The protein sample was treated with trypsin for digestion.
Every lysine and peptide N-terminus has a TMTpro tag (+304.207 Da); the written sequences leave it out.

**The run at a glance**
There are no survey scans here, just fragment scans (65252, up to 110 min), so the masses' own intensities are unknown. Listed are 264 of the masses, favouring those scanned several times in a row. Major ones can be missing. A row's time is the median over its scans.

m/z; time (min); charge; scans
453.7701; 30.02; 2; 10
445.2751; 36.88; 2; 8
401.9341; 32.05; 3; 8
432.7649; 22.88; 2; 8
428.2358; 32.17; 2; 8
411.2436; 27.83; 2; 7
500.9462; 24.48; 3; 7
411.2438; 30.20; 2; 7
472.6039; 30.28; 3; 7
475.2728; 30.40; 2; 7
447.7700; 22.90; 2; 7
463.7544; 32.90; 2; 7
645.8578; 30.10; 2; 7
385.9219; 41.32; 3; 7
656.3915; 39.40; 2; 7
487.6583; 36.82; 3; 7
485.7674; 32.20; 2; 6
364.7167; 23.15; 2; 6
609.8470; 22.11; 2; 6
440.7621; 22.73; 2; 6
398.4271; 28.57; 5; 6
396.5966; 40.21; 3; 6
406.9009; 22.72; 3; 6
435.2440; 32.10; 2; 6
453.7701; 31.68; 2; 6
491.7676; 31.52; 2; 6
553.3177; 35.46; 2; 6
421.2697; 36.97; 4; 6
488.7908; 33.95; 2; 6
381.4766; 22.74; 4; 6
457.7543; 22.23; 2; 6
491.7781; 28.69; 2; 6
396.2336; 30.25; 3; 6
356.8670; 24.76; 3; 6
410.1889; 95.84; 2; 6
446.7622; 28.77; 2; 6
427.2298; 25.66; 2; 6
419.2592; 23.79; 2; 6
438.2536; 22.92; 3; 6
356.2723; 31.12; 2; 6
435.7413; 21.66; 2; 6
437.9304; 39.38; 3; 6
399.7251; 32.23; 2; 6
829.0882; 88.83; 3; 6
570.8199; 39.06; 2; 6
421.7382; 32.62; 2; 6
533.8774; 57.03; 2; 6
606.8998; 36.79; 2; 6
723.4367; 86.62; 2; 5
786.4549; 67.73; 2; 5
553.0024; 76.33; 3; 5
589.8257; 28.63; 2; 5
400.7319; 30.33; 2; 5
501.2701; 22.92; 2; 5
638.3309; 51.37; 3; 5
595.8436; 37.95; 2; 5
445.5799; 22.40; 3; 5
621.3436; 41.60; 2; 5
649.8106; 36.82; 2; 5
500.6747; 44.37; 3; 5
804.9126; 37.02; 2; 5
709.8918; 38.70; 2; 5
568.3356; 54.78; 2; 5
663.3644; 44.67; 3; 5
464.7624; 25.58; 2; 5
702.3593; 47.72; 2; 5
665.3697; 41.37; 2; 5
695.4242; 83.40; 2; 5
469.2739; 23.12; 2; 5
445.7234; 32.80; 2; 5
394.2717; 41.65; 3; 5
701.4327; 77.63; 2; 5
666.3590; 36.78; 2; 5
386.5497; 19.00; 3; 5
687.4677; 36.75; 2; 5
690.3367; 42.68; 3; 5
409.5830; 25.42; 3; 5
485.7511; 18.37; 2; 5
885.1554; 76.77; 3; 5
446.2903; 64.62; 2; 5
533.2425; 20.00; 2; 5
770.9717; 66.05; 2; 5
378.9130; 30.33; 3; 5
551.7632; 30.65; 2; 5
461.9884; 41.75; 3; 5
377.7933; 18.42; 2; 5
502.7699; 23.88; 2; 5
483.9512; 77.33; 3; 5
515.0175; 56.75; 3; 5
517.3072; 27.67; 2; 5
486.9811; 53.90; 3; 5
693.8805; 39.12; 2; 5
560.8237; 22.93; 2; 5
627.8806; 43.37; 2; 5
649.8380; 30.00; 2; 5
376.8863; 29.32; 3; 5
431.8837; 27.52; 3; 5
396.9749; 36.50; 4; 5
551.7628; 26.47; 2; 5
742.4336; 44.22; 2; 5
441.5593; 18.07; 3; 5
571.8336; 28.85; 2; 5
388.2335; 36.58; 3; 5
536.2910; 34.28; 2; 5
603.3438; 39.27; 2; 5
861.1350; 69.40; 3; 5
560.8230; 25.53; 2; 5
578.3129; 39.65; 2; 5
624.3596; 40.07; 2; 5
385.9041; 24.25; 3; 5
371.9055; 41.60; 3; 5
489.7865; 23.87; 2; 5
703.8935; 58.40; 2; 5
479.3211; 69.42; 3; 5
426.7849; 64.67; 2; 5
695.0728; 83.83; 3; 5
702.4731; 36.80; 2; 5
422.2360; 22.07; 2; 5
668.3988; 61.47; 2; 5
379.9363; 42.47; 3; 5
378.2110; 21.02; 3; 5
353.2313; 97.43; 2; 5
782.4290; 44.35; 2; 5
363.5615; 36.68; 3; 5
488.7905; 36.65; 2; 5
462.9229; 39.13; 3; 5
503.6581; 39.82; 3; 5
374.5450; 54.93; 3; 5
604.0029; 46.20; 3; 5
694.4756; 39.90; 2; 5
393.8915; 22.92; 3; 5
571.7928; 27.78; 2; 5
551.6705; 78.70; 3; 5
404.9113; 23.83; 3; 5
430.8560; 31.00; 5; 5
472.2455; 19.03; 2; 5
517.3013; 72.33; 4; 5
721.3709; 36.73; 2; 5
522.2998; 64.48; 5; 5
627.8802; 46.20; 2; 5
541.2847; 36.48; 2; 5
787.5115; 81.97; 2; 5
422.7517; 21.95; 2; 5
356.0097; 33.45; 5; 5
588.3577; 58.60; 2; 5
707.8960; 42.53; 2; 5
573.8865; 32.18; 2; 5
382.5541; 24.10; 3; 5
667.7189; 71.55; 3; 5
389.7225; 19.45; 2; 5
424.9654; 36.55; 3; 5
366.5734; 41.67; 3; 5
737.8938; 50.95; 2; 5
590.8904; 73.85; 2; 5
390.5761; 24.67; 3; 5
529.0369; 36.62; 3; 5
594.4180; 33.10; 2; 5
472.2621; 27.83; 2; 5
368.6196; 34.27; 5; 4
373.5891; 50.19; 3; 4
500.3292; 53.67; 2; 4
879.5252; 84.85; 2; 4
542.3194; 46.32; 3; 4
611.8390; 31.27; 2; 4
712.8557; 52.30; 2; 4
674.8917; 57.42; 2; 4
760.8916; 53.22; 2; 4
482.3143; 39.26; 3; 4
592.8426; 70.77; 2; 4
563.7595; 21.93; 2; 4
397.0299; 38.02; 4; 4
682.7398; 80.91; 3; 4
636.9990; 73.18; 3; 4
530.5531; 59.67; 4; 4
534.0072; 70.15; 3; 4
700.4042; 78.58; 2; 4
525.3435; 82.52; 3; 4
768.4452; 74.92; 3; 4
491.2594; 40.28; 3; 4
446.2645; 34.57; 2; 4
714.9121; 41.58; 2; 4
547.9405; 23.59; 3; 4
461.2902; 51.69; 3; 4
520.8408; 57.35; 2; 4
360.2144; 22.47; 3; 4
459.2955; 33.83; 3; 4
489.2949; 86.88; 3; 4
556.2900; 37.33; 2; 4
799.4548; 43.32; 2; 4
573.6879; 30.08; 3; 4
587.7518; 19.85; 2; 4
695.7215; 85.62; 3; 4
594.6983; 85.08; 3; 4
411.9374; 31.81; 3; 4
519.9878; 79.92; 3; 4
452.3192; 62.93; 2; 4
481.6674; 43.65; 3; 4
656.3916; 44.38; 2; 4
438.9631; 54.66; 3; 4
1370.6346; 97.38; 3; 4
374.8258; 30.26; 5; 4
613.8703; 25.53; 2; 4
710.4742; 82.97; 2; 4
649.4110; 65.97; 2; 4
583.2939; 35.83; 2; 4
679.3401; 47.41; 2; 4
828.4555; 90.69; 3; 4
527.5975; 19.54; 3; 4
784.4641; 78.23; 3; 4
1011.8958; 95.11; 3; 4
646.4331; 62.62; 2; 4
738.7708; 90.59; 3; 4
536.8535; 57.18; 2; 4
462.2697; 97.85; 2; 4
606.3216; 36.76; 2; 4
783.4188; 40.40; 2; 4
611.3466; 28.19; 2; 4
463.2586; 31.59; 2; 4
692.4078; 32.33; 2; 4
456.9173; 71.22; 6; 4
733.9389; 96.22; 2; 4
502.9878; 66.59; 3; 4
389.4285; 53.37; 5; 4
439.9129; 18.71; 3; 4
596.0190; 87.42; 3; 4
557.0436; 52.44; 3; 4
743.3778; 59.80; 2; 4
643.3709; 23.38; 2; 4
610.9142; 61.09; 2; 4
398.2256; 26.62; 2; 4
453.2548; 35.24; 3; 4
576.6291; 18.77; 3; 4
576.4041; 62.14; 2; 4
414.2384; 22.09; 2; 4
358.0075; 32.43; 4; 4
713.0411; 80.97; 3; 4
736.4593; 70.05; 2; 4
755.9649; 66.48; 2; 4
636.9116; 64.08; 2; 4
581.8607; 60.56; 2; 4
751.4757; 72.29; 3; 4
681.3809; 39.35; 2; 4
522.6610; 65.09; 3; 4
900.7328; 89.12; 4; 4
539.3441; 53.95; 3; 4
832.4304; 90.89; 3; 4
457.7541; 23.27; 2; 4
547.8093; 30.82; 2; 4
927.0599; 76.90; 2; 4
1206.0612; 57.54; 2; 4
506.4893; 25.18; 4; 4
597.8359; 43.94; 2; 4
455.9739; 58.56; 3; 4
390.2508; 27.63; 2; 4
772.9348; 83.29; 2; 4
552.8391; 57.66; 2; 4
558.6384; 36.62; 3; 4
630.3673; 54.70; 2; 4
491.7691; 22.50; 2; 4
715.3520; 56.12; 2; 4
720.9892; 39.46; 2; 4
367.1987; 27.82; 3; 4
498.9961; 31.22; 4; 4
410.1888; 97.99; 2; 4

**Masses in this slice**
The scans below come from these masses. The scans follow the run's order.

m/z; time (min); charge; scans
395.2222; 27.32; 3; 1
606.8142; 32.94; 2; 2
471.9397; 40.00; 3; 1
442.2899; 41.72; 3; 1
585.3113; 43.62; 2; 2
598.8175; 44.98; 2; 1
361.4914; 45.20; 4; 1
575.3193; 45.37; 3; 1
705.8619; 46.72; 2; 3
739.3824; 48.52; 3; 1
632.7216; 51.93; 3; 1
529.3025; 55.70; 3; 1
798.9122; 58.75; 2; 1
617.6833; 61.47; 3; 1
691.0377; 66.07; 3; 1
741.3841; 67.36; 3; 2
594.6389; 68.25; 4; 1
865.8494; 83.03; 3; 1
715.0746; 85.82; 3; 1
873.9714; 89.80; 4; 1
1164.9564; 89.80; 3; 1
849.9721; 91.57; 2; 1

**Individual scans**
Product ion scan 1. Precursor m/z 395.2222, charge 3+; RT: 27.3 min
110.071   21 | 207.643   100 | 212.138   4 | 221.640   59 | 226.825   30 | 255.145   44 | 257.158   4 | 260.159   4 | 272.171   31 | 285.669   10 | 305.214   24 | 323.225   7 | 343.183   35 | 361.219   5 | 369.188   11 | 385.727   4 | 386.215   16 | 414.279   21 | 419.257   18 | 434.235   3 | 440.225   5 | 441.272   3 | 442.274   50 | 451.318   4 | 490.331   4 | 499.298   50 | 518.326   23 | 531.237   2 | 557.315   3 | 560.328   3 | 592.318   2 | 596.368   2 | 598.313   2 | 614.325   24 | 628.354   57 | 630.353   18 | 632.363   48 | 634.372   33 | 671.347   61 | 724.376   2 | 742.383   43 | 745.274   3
Suggested sequence: HAGDLNPR (prob. 0.99)
Peak annotations: 110.07: Imm-H, 221.64: b1++, 255.15: y2-NH3, 257.16: b2++, 272.17: y2, 285.67: b3++, 305.21: intact tag, 343.18: b4++, 369.19: y3-NH3, 386.22: y3, 414.28: a1, 442.27: b1, 499.30: y4, 614.33: y5, 671.35: y6, 724.38: y7-H2O, 742.38: y7

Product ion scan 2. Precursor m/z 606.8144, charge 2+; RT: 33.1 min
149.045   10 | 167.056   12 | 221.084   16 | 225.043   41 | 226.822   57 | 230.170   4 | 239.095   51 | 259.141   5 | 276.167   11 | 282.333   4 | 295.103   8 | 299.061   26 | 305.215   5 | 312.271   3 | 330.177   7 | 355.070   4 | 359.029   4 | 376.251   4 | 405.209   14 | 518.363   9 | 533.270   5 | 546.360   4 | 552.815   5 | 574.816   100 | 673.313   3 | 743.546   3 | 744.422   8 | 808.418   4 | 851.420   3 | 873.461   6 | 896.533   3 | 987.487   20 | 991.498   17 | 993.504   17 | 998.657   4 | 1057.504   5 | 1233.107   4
Suggested sequence: AGIM[Oxidation]DETR (prob. 0.90)
Peak annotations: 259.14: y2-NH3, 276.17: y2, 305.22: intact tag, 376.25: b1, 405.21: y3, 518.36: a3, 546.36: b3, 574.82: p-CH4SO++, 744.42: b5-CH4SO, 808.42: b5, 873.46: b6-CH4SO

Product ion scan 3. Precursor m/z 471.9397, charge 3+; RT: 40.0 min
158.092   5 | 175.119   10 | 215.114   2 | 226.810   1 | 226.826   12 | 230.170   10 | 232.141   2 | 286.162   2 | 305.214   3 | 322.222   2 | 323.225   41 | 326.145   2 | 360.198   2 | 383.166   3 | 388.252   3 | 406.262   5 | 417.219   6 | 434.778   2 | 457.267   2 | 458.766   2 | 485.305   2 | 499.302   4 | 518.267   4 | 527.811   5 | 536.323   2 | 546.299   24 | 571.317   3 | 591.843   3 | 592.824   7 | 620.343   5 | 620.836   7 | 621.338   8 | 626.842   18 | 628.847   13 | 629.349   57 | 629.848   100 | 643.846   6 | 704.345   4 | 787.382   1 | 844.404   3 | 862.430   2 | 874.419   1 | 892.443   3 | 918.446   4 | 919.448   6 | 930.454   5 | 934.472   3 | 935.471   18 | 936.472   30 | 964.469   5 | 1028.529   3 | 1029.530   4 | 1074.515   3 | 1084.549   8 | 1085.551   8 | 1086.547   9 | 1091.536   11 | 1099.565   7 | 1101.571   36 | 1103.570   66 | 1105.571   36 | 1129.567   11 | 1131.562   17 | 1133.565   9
Suggested sequence: unknown

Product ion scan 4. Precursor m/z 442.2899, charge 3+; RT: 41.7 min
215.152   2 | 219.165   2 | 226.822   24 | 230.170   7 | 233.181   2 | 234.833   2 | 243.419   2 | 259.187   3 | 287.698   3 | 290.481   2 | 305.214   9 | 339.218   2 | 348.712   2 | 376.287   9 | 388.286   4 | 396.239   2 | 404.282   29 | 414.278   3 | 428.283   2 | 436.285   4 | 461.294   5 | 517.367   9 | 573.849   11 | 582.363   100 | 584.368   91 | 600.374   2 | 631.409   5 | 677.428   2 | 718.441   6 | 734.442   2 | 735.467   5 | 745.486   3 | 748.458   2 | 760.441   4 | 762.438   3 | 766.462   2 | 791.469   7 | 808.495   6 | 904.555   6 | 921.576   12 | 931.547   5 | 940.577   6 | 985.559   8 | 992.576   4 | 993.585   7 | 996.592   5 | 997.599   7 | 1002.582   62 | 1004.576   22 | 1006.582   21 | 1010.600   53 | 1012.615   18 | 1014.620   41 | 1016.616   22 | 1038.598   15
Suggested sequence: VLGGSKR (prob. 0.98)
Peak annotations: 305.21: intact tag, 339.22: y3-NH3++, 376.29: a1, 396.24: y5-NH3++, 404.28: b1, 436.29: p-H2O+++, 461.29: y6++, 517.37: b2, 631.41: b4, 677.43: y3-NH3, 718.44: b5, 734.44: y4-NH3, 791.47: y5-NH3, 808.50: y5, 904.56: y6-NH3, 921.58: y6

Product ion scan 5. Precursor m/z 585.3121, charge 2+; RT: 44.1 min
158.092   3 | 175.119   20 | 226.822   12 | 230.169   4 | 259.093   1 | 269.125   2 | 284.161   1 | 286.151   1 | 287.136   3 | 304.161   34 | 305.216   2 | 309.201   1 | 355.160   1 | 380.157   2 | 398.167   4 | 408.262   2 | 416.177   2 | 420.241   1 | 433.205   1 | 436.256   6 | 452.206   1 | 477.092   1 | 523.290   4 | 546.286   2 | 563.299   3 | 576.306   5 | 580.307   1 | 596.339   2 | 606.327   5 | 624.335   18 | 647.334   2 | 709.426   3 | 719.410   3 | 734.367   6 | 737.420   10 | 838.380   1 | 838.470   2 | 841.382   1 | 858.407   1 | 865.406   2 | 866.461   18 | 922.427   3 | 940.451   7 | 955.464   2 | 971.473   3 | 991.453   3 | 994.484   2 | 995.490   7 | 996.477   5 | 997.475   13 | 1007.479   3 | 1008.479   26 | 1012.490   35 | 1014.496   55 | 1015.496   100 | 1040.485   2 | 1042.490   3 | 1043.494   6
Suggested sequence: MSTIEER (prob. 0.99)
Peak annotations: 158.09: y1-NH3, 175.12: y1, 286.15: y2-H2O, 287.14: y2-NH3, 304.16: y2, 305.22: intact tag, 408.26: a1, 416.18: y3-NH3, 433.21: y3, 436.26: b1, 523.29: b2, 546.29: y4, 576.31: p-H2O++, 596.34: a3, 606.33: b3-H2O, 624.34: b3, 647.33: y5, 709.43: a4, 719.41: b4-H2O, 734.37: y6, 737.42: b4, 838.47: a5, 866.46: b5

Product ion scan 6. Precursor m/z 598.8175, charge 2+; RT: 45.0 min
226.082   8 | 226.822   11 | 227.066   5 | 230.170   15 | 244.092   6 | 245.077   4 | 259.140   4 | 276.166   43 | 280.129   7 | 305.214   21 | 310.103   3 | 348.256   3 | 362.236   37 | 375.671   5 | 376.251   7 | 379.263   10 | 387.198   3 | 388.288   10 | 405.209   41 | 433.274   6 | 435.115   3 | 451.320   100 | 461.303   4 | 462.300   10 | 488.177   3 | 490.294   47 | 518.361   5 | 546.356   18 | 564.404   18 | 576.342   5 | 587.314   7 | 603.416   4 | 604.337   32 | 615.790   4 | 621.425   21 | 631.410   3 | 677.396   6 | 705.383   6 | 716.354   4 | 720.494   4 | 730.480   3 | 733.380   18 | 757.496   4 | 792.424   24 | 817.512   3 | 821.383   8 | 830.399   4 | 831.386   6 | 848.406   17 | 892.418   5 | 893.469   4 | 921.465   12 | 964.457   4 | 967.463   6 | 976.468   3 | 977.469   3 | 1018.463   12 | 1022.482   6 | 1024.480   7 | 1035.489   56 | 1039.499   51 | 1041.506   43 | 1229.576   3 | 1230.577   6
Compared with scan 2, the neutral mass is about 15.99 Da lighter. Recurring here: scan 2's b1, b3, y2 and y3. Moved by the same mass: scan 2's b5 to 792.42.
Suggested sequence: AGIMDETR (prob. 0.99)
Peak annotations: 259.14: y2-NH3, 276.17: y2, 305.21: intact tag, 348.26: a1, 376.25: b1, 387.20: y3-H2O, 405.21: y3, 433.27: b2, 518.36: a3, 546.36: b3, 677.40: b4, 792.42: b5, 821.38: y7, 893.47: a6, 921.47: b6

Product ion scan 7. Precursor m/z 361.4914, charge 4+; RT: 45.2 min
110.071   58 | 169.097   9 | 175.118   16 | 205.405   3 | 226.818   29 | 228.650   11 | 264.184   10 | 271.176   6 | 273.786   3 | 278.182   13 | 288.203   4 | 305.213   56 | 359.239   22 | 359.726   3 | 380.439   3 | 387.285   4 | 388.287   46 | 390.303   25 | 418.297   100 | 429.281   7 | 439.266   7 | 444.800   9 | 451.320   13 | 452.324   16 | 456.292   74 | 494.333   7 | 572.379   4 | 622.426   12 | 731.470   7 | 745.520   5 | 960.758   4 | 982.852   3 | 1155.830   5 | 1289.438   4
Suggested sequence: LHKPALR (prob. 0.99)
Peak annotations: 110.07: Imm-H, 169.10: int. PA, 175.12: y1, 228.65: y4++, 271.18: y2-NH3, 278.18: b2++, 288.20: y2, 305.21: intact tag, 359.24: y3, 390.30: a1, 418.30: b1, 439.27: y4-NH3, 444.80: y5++, 456.29: y4, 494.33: b3++

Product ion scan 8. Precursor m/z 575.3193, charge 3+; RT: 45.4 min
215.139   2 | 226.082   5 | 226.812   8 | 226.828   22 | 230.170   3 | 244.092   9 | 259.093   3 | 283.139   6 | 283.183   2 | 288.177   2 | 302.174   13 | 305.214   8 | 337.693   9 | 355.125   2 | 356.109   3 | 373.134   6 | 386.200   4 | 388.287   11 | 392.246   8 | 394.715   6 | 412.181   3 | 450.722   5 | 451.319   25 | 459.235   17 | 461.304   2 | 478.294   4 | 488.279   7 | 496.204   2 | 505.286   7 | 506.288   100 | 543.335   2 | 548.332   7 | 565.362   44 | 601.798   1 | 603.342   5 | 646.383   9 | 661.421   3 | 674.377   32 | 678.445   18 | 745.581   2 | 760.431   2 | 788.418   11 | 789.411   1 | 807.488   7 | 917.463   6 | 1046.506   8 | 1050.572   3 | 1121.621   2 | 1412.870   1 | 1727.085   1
Suggested sequence: SNPANEELNK (prob. 0.99)
Peak annotations: 226.08: int. NE-H2O, 244.09: int. NE, 259.09: int. EE, 283.14: int. NPA, 283.18: y2++, 305.21: intact tag, 355.13: int. NEE-H2O, 373.13: int. NEE, 392.25: b1, 412.18: int. PANE, 451.32: y1, 478.29: a2, 488.28: b2-H2O, 506.29: b2, 548.33: y2-NH3, 565.36: y2, 603.34: b3, 646.38: a4, 661.42: y3-NH3, 674.38: b4, 678.45: y3, 788.42: b5, 807.49: y4, 917.46: b6, 1046.51: b7, 1050.57: y6

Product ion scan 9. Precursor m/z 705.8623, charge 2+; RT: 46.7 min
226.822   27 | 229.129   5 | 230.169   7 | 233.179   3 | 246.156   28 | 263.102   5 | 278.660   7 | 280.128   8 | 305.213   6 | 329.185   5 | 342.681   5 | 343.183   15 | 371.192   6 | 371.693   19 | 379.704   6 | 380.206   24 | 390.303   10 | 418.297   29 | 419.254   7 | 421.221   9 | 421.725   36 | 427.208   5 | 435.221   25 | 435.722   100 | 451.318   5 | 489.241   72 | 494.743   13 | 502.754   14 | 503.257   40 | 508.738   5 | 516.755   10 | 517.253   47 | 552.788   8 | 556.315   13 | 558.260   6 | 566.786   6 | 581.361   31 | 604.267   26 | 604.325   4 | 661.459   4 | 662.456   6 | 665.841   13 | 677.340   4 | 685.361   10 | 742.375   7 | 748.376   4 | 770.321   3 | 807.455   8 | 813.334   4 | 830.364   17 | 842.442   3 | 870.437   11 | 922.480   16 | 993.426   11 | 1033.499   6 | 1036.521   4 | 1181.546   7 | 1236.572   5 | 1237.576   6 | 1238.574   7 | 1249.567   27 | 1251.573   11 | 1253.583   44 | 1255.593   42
Suggested sequence: LYPEN[Deamidated]NEAR (prob. 0.99)
Peak annotations: 229.13: y2-NH3, 246.16: y2, 305.21: intact tag, 390.30: a1, 418.30: b1, 489.24: y4, 581.36: b2, 604.27: y5, 807.46: b4, 813.33: y7-NH3, 830.36: y7, 922.48: b5, 993.43: y8, 1036.52: b6

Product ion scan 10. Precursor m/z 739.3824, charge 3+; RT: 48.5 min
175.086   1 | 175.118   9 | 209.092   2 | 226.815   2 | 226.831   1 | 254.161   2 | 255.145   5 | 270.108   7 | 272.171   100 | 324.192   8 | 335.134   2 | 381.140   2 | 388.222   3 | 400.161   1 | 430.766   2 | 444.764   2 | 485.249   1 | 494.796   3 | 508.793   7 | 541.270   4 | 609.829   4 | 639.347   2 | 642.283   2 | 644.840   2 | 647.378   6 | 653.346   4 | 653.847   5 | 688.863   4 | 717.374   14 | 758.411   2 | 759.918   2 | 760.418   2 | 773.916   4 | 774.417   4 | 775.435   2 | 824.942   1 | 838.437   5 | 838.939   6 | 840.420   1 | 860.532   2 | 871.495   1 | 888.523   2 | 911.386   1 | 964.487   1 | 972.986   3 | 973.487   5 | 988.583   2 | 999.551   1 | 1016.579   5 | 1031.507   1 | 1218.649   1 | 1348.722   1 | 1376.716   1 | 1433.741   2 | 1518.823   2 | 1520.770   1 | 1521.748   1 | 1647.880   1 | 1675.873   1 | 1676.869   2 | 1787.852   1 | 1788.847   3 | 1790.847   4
Suggested sequence: RADQIQW[Oxidation]SAGIEPGDPR (prob. 0.90)
Peak annotations: 175.12: y1, 254.16: y2-H2O, 255.15: y2-NH3, 270.11: int. PGD, 272.17: y2, 324.19: b3++, 388.22: b4++, 444.76: b5++, 508.79: b6++, 541.27: y5, 609.83: b7++, 647.38: b3, 653.35: b8++, 653.85: b8++ iso1, 688.86: b9++, 717.37: b10++, 758.41: b4-NH3, 773.92: b11++, 774.42: b11++ iso1, 775.44: b4, 838.44: b12++, 838.94: b12++ iso1, 840.42: y8, 871.50: b5-NH3, 888.52: b5, 972.99: b15++, 973.49: b15++ iso1, 988.58: a6, 999.55: b6-NH3, 1016.58: b6, 1218.65: b7, 1348.72: a9, 1376.72: b9, 1433.74: b10, 1647.88: a12, 1675.87: b12, 1676.87: b12 iso1

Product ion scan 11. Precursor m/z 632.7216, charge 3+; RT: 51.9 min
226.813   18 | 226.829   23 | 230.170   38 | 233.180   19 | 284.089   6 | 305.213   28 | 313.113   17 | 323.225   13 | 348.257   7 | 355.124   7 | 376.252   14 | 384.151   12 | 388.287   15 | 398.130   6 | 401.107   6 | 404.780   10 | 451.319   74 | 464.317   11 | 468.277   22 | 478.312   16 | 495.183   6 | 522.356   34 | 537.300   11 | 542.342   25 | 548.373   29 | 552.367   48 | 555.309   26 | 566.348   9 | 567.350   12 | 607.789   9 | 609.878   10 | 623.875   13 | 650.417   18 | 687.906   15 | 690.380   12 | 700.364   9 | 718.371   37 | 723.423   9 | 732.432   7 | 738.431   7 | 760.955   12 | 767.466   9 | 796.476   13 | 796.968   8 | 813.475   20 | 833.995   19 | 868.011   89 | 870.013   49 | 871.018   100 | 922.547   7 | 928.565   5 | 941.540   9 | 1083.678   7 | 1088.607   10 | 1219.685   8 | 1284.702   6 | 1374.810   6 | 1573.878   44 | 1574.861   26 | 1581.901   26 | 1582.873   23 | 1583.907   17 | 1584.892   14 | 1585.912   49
Suggested sequence: AKFQYQAK (prob. 0.99)
Peak annotations: 305.21: intact tag, 348.26: a1, 376.25: b1, 404.78: b2++, 451.32: y1, 478.31: b3++, 522.36: y2, 542.34: b4++, 623.88: b5++, 650.42: y3, 687.91: b6++, 723.42: b7++, 760.96: y7++, 813.48: y4, 941.54: y5, 1083.68: b4, 1088.61: y6, 1374.81: b6

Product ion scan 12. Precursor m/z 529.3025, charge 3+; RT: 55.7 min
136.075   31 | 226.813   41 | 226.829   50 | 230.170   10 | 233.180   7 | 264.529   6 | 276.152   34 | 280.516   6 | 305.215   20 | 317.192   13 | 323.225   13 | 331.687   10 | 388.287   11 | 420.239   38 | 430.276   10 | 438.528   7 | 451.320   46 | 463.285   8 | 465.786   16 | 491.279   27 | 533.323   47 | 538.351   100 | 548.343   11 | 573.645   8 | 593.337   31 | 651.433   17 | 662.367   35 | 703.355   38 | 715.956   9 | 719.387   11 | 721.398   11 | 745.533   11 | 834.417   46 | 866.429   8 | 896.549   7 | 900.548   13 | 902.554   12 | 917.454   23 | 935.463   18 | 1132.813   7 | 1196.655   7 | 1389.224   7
Suggested sequence: DLEGDTLSK (prob. 0.99)
Peak annotations: 305.22: intact tag, 420.24: b1, 451.32: y1, 533.32: b2, 538.35: y2, 651.43: y3, 662.37: b3, 719.39: b4, 834.42: b5, 917.45: b6-H2O, 935.46: b6
Probably mixed in: DAPDYQYLAAR/3 at m/z 529.61, with 317.19: y3, 430.28: y4, 491.28: b2, 593.34: y5, 703.36: b4, 721.40: y6

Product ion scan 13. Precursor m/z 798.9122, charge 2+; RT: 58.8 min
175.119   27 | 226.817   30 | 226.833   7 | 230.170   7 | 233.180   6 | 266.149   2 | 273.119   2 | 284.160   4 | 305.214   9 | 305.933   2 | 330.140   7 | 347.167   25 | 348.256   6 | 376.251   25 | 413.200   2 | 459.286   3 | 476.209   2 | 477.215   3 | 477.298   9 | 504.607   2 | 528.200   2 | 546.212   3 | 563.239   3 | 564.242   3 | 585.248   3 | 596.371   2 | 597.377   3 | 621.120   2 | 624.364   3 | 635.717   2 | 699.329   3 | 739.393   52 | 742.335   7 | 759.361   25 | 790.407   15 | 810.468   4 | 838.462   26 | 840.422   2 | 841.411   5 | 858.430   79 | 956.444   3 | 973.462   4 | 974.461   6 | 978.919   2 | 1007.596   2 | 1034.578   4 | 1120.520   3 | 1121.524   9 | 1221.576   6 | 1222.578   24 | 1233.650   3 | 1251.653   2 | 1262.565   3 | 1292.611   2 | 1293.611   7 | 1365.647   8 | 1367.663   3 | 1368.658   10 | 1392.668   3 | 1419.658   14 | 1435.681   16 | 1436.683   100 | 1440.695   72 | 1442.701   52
Suggested sequence: ATFDVPVSEGDR (prob. 0.99)
Peak annotations: 175.12: y1, 266.15: int. PVS-H2O, 273.12: y2-NH3, 284.16: int. PVS, 305.21: intact tag, 330.14: y3-NH3, 347.17: y3, 348.26: a1, 376.25: b1, 413.20: int. PVSE, 459.29: b2-H2O, 476.21: y4, 477.30: b2, 546.21: y5-NH3, 563.24: y5, 585.25: int. PVSEGD, 596.37: a3, 624.36: b3, 739.39: b4, 742.34: y7-NH3, 759.36: y7, 810.47: a5, 838.46: b5, 840.42: y8-H2O, 841.41: y8-NH3, 858.43: y8, 973.46: y9, 1034.58: b7, 1120.52: y10, 1221.58: y11

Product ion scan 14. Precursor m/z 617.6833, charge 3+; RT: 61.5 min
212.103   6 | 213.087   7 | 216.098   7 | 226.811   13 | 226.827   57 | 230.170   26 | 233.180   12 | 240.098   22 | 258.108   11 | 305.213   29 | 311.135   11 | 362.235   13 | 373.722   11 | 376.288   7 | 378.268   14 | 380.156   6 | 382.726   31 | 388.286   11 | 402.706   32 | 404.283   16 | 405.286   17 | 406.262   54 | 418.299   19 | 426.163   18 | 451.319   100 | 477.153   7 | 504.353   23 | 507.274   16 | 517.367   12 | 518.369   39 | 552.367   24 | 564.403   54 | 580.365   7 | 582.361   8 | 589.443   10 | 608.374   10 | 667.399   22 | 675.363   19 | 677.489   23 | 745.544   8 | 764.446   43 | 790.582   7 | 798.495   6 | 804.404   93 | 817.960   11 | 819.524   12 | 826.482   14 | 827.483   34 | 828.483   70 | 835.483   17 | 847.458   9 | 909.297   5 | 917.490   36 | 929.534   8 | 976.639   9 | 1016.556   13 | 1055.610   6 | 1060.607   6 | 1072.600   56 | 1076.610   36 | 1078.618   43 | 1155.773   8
Suggested sequence: DSPAELVAPDTK (prob. 0.99)
Peak annotations: 305.21: intact tag, 373.72: y4-H2O++, 382.73: y4++, 451.32: y1, 507.27: b2, 552.37: y2, 667.40: y3, 675.36: b4, 764.45: y4, 804.40: b5, 835.48: y5, 917.49: b6, 1016.56: b7

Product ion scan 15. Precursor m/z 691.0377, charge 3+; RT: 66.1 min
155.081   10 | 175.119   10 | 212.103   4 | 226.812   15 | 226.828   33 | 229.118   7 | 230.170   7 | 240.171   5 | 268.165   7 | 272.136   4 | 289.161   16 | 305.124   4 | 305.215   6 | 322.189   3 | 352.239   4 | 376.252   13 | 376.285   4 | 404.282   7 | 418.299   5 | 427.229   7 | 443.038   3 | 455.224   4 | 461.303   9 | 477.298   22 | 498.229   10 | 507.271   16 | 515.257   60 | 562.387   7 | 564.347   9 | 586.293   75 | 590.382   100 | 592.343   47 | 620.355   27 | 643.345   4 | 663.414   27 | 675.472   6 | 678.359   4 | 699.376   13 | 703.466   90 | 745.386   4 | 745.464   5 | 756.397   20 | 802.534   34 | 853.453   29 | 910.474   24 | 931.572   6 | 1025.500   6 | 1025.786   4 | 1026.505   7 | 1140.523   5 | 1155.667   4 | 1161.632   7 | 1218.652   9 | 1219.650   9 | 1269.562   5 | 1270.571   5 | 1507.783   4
Suggested sequence: ATLIVEDDGPGIAPENR (prob. 0.99)
Peak annotations: 155.08: int. GP, 175.12: y1, 212.10: int. GPG, 229.12: int. VE, 268.17: int. PGI, 272.14: y2-NH3, 289.16: y2, 305.22: intact tag, 376.25: b1, 427.23: y8++, 477.30: b2, 498.23: y4-NH3, 515.26: y4, 562.39: a3, 586.29: y5, 590.38: b3, 675.47: a4, 699.38: y6, 703.47: b4, 756.40: y7, 802.53: b5, 853.45: y8, 910.47: y9, 931.57: b6, 1025.50: y10, 1026.51: y10 iso1, 1140.52: y11, 1161.63: b8, 1218.65: b9, 1219.65: b9 iso1, 1269.56: y12, 1270.57: y12 iso1

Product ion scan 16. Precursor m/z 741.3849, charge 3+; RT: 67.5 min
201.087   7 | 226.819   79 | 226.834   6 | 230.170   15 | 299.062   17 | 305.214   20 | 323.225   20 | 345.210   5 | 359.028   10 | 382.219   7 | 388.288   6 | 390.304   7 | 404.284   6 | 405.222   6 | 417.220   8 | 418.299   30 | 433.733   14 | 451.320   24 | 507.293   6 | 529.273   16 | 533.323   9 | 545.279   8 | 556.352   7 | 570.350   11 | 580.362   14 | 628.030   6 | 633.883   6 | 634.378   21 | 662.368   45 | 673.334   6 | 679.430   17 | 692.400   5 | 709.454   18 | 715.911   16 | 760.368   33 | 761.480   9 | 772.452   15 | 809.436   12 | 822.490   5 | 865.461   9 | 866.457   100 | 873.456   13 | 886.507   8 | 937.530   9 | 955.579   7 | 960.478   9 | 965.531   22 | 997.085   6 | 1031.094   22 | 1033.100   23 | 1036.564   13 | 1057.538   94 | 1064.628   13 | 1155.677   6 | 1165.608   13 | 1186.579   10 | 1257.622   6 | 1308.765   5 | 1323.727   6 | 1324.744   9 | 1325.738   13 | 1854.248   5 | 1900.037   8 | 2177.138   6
Suggested sequence: IDEFGVAEPSISQQGANR (prob. 0.99)
Peak annotations: 201.09: int. AE, 305.21: intact tag, 390.30: a1, 417.22: y4, 418.30: b1, 529.27: y10++, 533.32: b2, 545.28: y5, 634.38: a3, 662.37: b3, 673.33: y6, 760.37: y7, 809.44: b4, 866.46: b5, 873.46: y8, 937.53: a6, 960.48: y9, 965.53: b6, 1036.56: b7, 1057.54: y10, 1165.61: b8, 1186.58: y11, 1257.62: y12

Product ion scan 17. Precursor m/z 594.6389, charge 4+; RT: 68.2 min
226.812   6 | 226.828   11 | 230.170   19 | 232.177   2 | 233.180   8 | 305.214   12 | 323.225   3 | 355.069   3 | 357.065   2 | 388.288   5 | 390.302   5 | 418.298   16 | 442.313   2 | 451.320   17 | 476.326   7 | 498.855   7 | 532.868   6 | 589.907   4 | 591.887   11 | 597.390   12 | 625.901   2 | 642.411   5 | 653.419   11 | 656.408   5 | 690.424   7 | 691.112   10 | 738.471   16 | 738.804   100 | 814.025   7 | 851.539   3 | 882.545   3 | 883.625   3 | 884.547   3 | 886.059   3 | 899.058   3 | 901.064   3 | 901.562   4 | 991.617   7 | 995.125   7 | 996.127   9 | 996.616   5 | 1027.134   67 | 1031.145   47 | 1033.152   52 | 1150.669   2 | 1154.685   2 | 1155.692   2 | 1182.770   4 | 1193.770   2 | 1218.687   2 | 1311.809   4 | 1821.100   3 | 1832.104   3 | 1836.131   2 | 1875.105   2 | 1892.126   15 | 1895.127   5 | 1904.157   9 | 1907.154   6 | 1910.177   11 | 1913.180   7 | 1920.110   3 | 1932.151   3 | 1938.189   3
Suggested sequence: ITKLEGELKK (prob. 0.99)
Peak annotations: 305.21: intact tag, 390.30: a1, 418.30: b1, 442.31: y2++, 451.32: y1, 476.33: b3++, 498.86: y3++, 532.87: b4++, 591.89: y5++, 597.39: b5++, 625.90: b6++, 642.41: b9+++, 653.42: y9+++, 656.41: y6++, 690.42: b7++, 883.63: y2, 1182.77: y5, 1193.77: b5, 1311.81: y6

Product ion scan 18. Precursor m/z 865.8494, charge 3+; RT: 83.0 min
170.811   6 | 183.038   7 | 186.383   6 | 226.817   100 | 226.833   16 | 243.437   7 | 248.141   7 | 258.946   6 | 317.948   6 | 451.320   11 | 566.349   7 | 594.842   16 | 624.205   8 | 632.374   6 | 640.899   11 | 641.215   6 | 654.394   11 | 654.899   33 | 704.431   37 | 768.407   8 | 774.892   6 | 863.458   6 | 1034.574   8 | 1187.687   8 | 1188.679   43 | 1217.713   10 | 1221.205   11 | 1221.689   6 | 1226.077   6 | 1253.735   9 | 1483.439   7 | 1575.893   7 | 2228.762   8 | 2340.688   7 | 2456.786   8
Suggested sequence: GNVGPFKVPPLLSDDK (prob. 0.90)
Peak annotations: 451.32: y1, 566.35: y2, 594.84: y8++, 632.37: b4, 654.90: b7++, 704.43: b8++, 768.41: y4, 1188.68: y8

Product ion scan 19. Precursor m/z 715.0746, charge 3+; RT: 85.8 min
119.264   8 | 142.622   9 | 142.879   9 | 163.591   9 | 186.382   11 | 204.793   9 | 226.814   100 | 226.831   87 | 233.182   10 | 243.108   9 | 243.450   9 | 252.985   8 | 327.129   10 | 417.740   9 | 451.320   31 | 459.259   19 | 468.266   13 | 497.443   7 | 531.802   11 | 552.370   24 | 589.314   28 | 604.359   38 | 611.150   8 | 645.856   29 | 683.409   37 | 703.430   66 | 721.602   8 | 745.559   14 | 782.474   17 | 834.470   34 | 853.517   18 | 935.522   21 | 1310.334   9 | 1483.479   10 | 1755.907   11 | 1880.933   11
Suggested sequence: DLAVMTQNLAVMTK (prob. 0.99)
Peak annotations: 451.32: y1, 552.37: y2, 604.36: b3, 683.41: y3, 703.43: b4, 782.47: y4, 834.47: b5, 853.52: y5, 935.52: b6

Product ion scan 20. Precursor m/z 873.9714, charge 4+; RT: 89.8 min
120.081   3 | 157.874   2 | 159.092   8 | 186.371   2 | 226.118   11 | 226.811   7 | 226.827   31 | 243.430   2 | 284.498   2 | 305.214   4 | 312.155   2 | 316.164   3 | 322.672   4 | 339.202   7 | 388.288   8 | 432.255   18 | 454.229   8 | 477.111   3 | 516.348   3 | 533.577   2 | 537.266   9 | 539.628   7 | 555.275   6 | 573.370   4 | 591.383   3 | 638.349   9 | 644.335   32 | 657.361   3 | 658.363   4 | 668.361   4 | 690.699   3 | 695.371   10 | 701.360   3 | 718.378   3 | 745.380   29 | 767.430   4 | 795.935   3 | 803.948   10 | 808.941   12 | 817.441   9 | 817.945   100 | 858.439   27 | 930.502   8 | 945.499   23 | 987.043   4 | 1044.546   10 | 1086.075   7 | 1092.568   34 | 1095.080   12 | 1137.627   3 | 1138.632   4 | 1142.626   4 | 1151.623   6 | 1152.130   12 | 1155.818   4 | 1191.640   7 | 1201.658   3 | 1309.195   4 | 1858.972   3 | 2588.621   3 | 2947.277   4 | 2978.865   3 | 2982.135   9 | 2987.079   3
Suggested sequence: AFDGYWGTKPQIDTLVFSITPDASVR (prob. 0.99)
Peak annotations: 120.08: Imm-F, 159.09: Imm-W, 226.12: int. PQ, 305.21: intact tag, 322.67: y6++, 339.20: int. PQI, 432.26: y4, 454.23: int. PQID, 555.28: int. PQIDT, 638.35: b3, 644.34: y6, 668.36: int. PQIDTL, 695.37: b4, 745.38: y7, 808.94: b9-H2O++, 817.44: y15++, 817.95: b9++, 858.44: b5, 930.50: b11++, 945.50: y9, 987.04: b12++, 1044.55: b13++, 1086.08: b14-H2O++, 1092.57: y10, 1095.08: b14++, 1137.63: y18-NH3++, 1142.63: b15-H2O++, 1151.62: b15++, 1152.13: b15++ iso1, 1191.64: y11, 1309.20: b18-H2O++, 1858.97: y17

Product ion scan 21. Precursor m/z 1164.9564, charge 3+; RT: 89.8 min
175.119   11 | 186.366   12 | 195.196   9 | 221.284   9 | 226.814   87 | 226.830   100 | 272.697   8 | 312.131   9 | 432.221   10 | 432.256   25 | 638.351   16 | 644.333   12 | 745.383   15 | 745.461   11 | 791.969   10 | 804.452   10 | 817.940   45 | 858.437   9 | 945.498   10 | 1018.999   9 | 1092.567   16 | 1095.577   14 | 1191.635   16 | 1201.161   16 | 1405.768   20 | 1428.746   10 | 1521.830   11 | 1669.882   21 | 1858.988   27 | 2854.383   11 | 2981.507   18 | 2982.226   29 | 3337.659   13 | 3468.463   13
The same neutral mass as scan 20, in a different charge state and at about the same time. Shared peaks include scan 20's b9++, y4, y6, y7, y9, y10, y11 and y17.
Suggested sequence: AFDGYWGTKPQIDTLVFSITPDASVR (prob. 0.90)
Peak annotations: 175.12: y1, 432.26: y4, 638.35: b3, 644.33: y6, 745.38: y7, 817.94: b9++, 858.44: b5, 945.50: y9, 1092.57: y10, 1191.64: y11, 1201.16: b16++, 1405.77: y13, 1858.99: y17

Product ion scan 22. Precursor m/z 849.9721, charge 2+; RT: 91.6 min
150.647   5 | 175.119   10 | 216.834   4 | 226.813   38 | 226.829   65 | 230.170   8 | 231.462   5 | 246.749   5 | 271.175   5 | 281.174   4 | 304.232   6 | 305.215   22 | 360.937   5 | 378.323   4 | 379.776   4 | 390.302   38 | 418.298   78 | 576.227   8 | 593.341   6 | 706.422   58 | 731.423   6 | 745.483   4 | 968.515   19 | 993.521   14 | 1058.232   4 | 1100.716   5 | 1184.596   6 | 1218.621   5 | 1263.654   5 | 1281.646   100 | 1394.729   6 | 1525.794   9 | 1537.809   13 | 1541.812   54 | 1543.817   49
Suggested sequence: LPSEFDLSAFLR (prob. 0.99)
Peak annotations: 175.12: y1, 271.18: y2-NH3, 305.22: intact tag, 390.30: a1, 418.30: b1, 576.23: int. PSEFD, 593.34: y5, 706.42: y6, 731.42: b4, 968.52: y8, 993.52: b6, 1184.60: y10, 1281.65: y11

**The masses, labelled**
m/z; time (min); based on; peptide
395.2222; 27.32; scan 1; HAGDLNPR
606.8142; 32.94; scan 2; AGIM[Oxidation]DETR
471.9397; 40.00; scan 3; unassigned
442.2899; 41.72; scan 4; VLGGSKR
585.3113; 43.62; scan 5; MSTIEER
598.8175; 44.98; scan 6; AGIMDETR
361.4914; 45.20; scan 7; LHKPALR
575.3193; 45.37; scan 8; SNPANEELNK
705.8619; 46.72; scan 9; LYPEN[Deamidated]NEAR
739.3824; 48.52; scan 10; RADQIQW[Oxidation]SAGIEPGDPR
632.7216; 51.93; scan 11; AKFQYQAK
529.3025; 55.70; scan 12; DLEGDTLSK
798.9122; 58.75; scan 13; ATFDVPVSEGDR
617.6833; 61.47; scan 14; DSPAELVAPDTK
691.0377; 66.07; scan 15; ATLIVEDDGPGIAPENR
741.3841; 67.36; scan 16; IDEFGVAEPSISQQGANR
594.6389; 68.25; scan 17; ITKLEGELKK
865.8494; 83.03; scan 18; GNVGPFKVPPLLSDDK
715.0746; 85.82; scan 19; DLAVMTQNLAVMTK
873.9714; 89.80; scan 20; AFDGYWGTKPQIDTLVFSITPDASVR
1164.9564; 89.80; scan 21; AFDGYWGTKPQIDTLVFSITPDASVR
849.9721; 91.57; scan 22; LPSEFDLSAFLR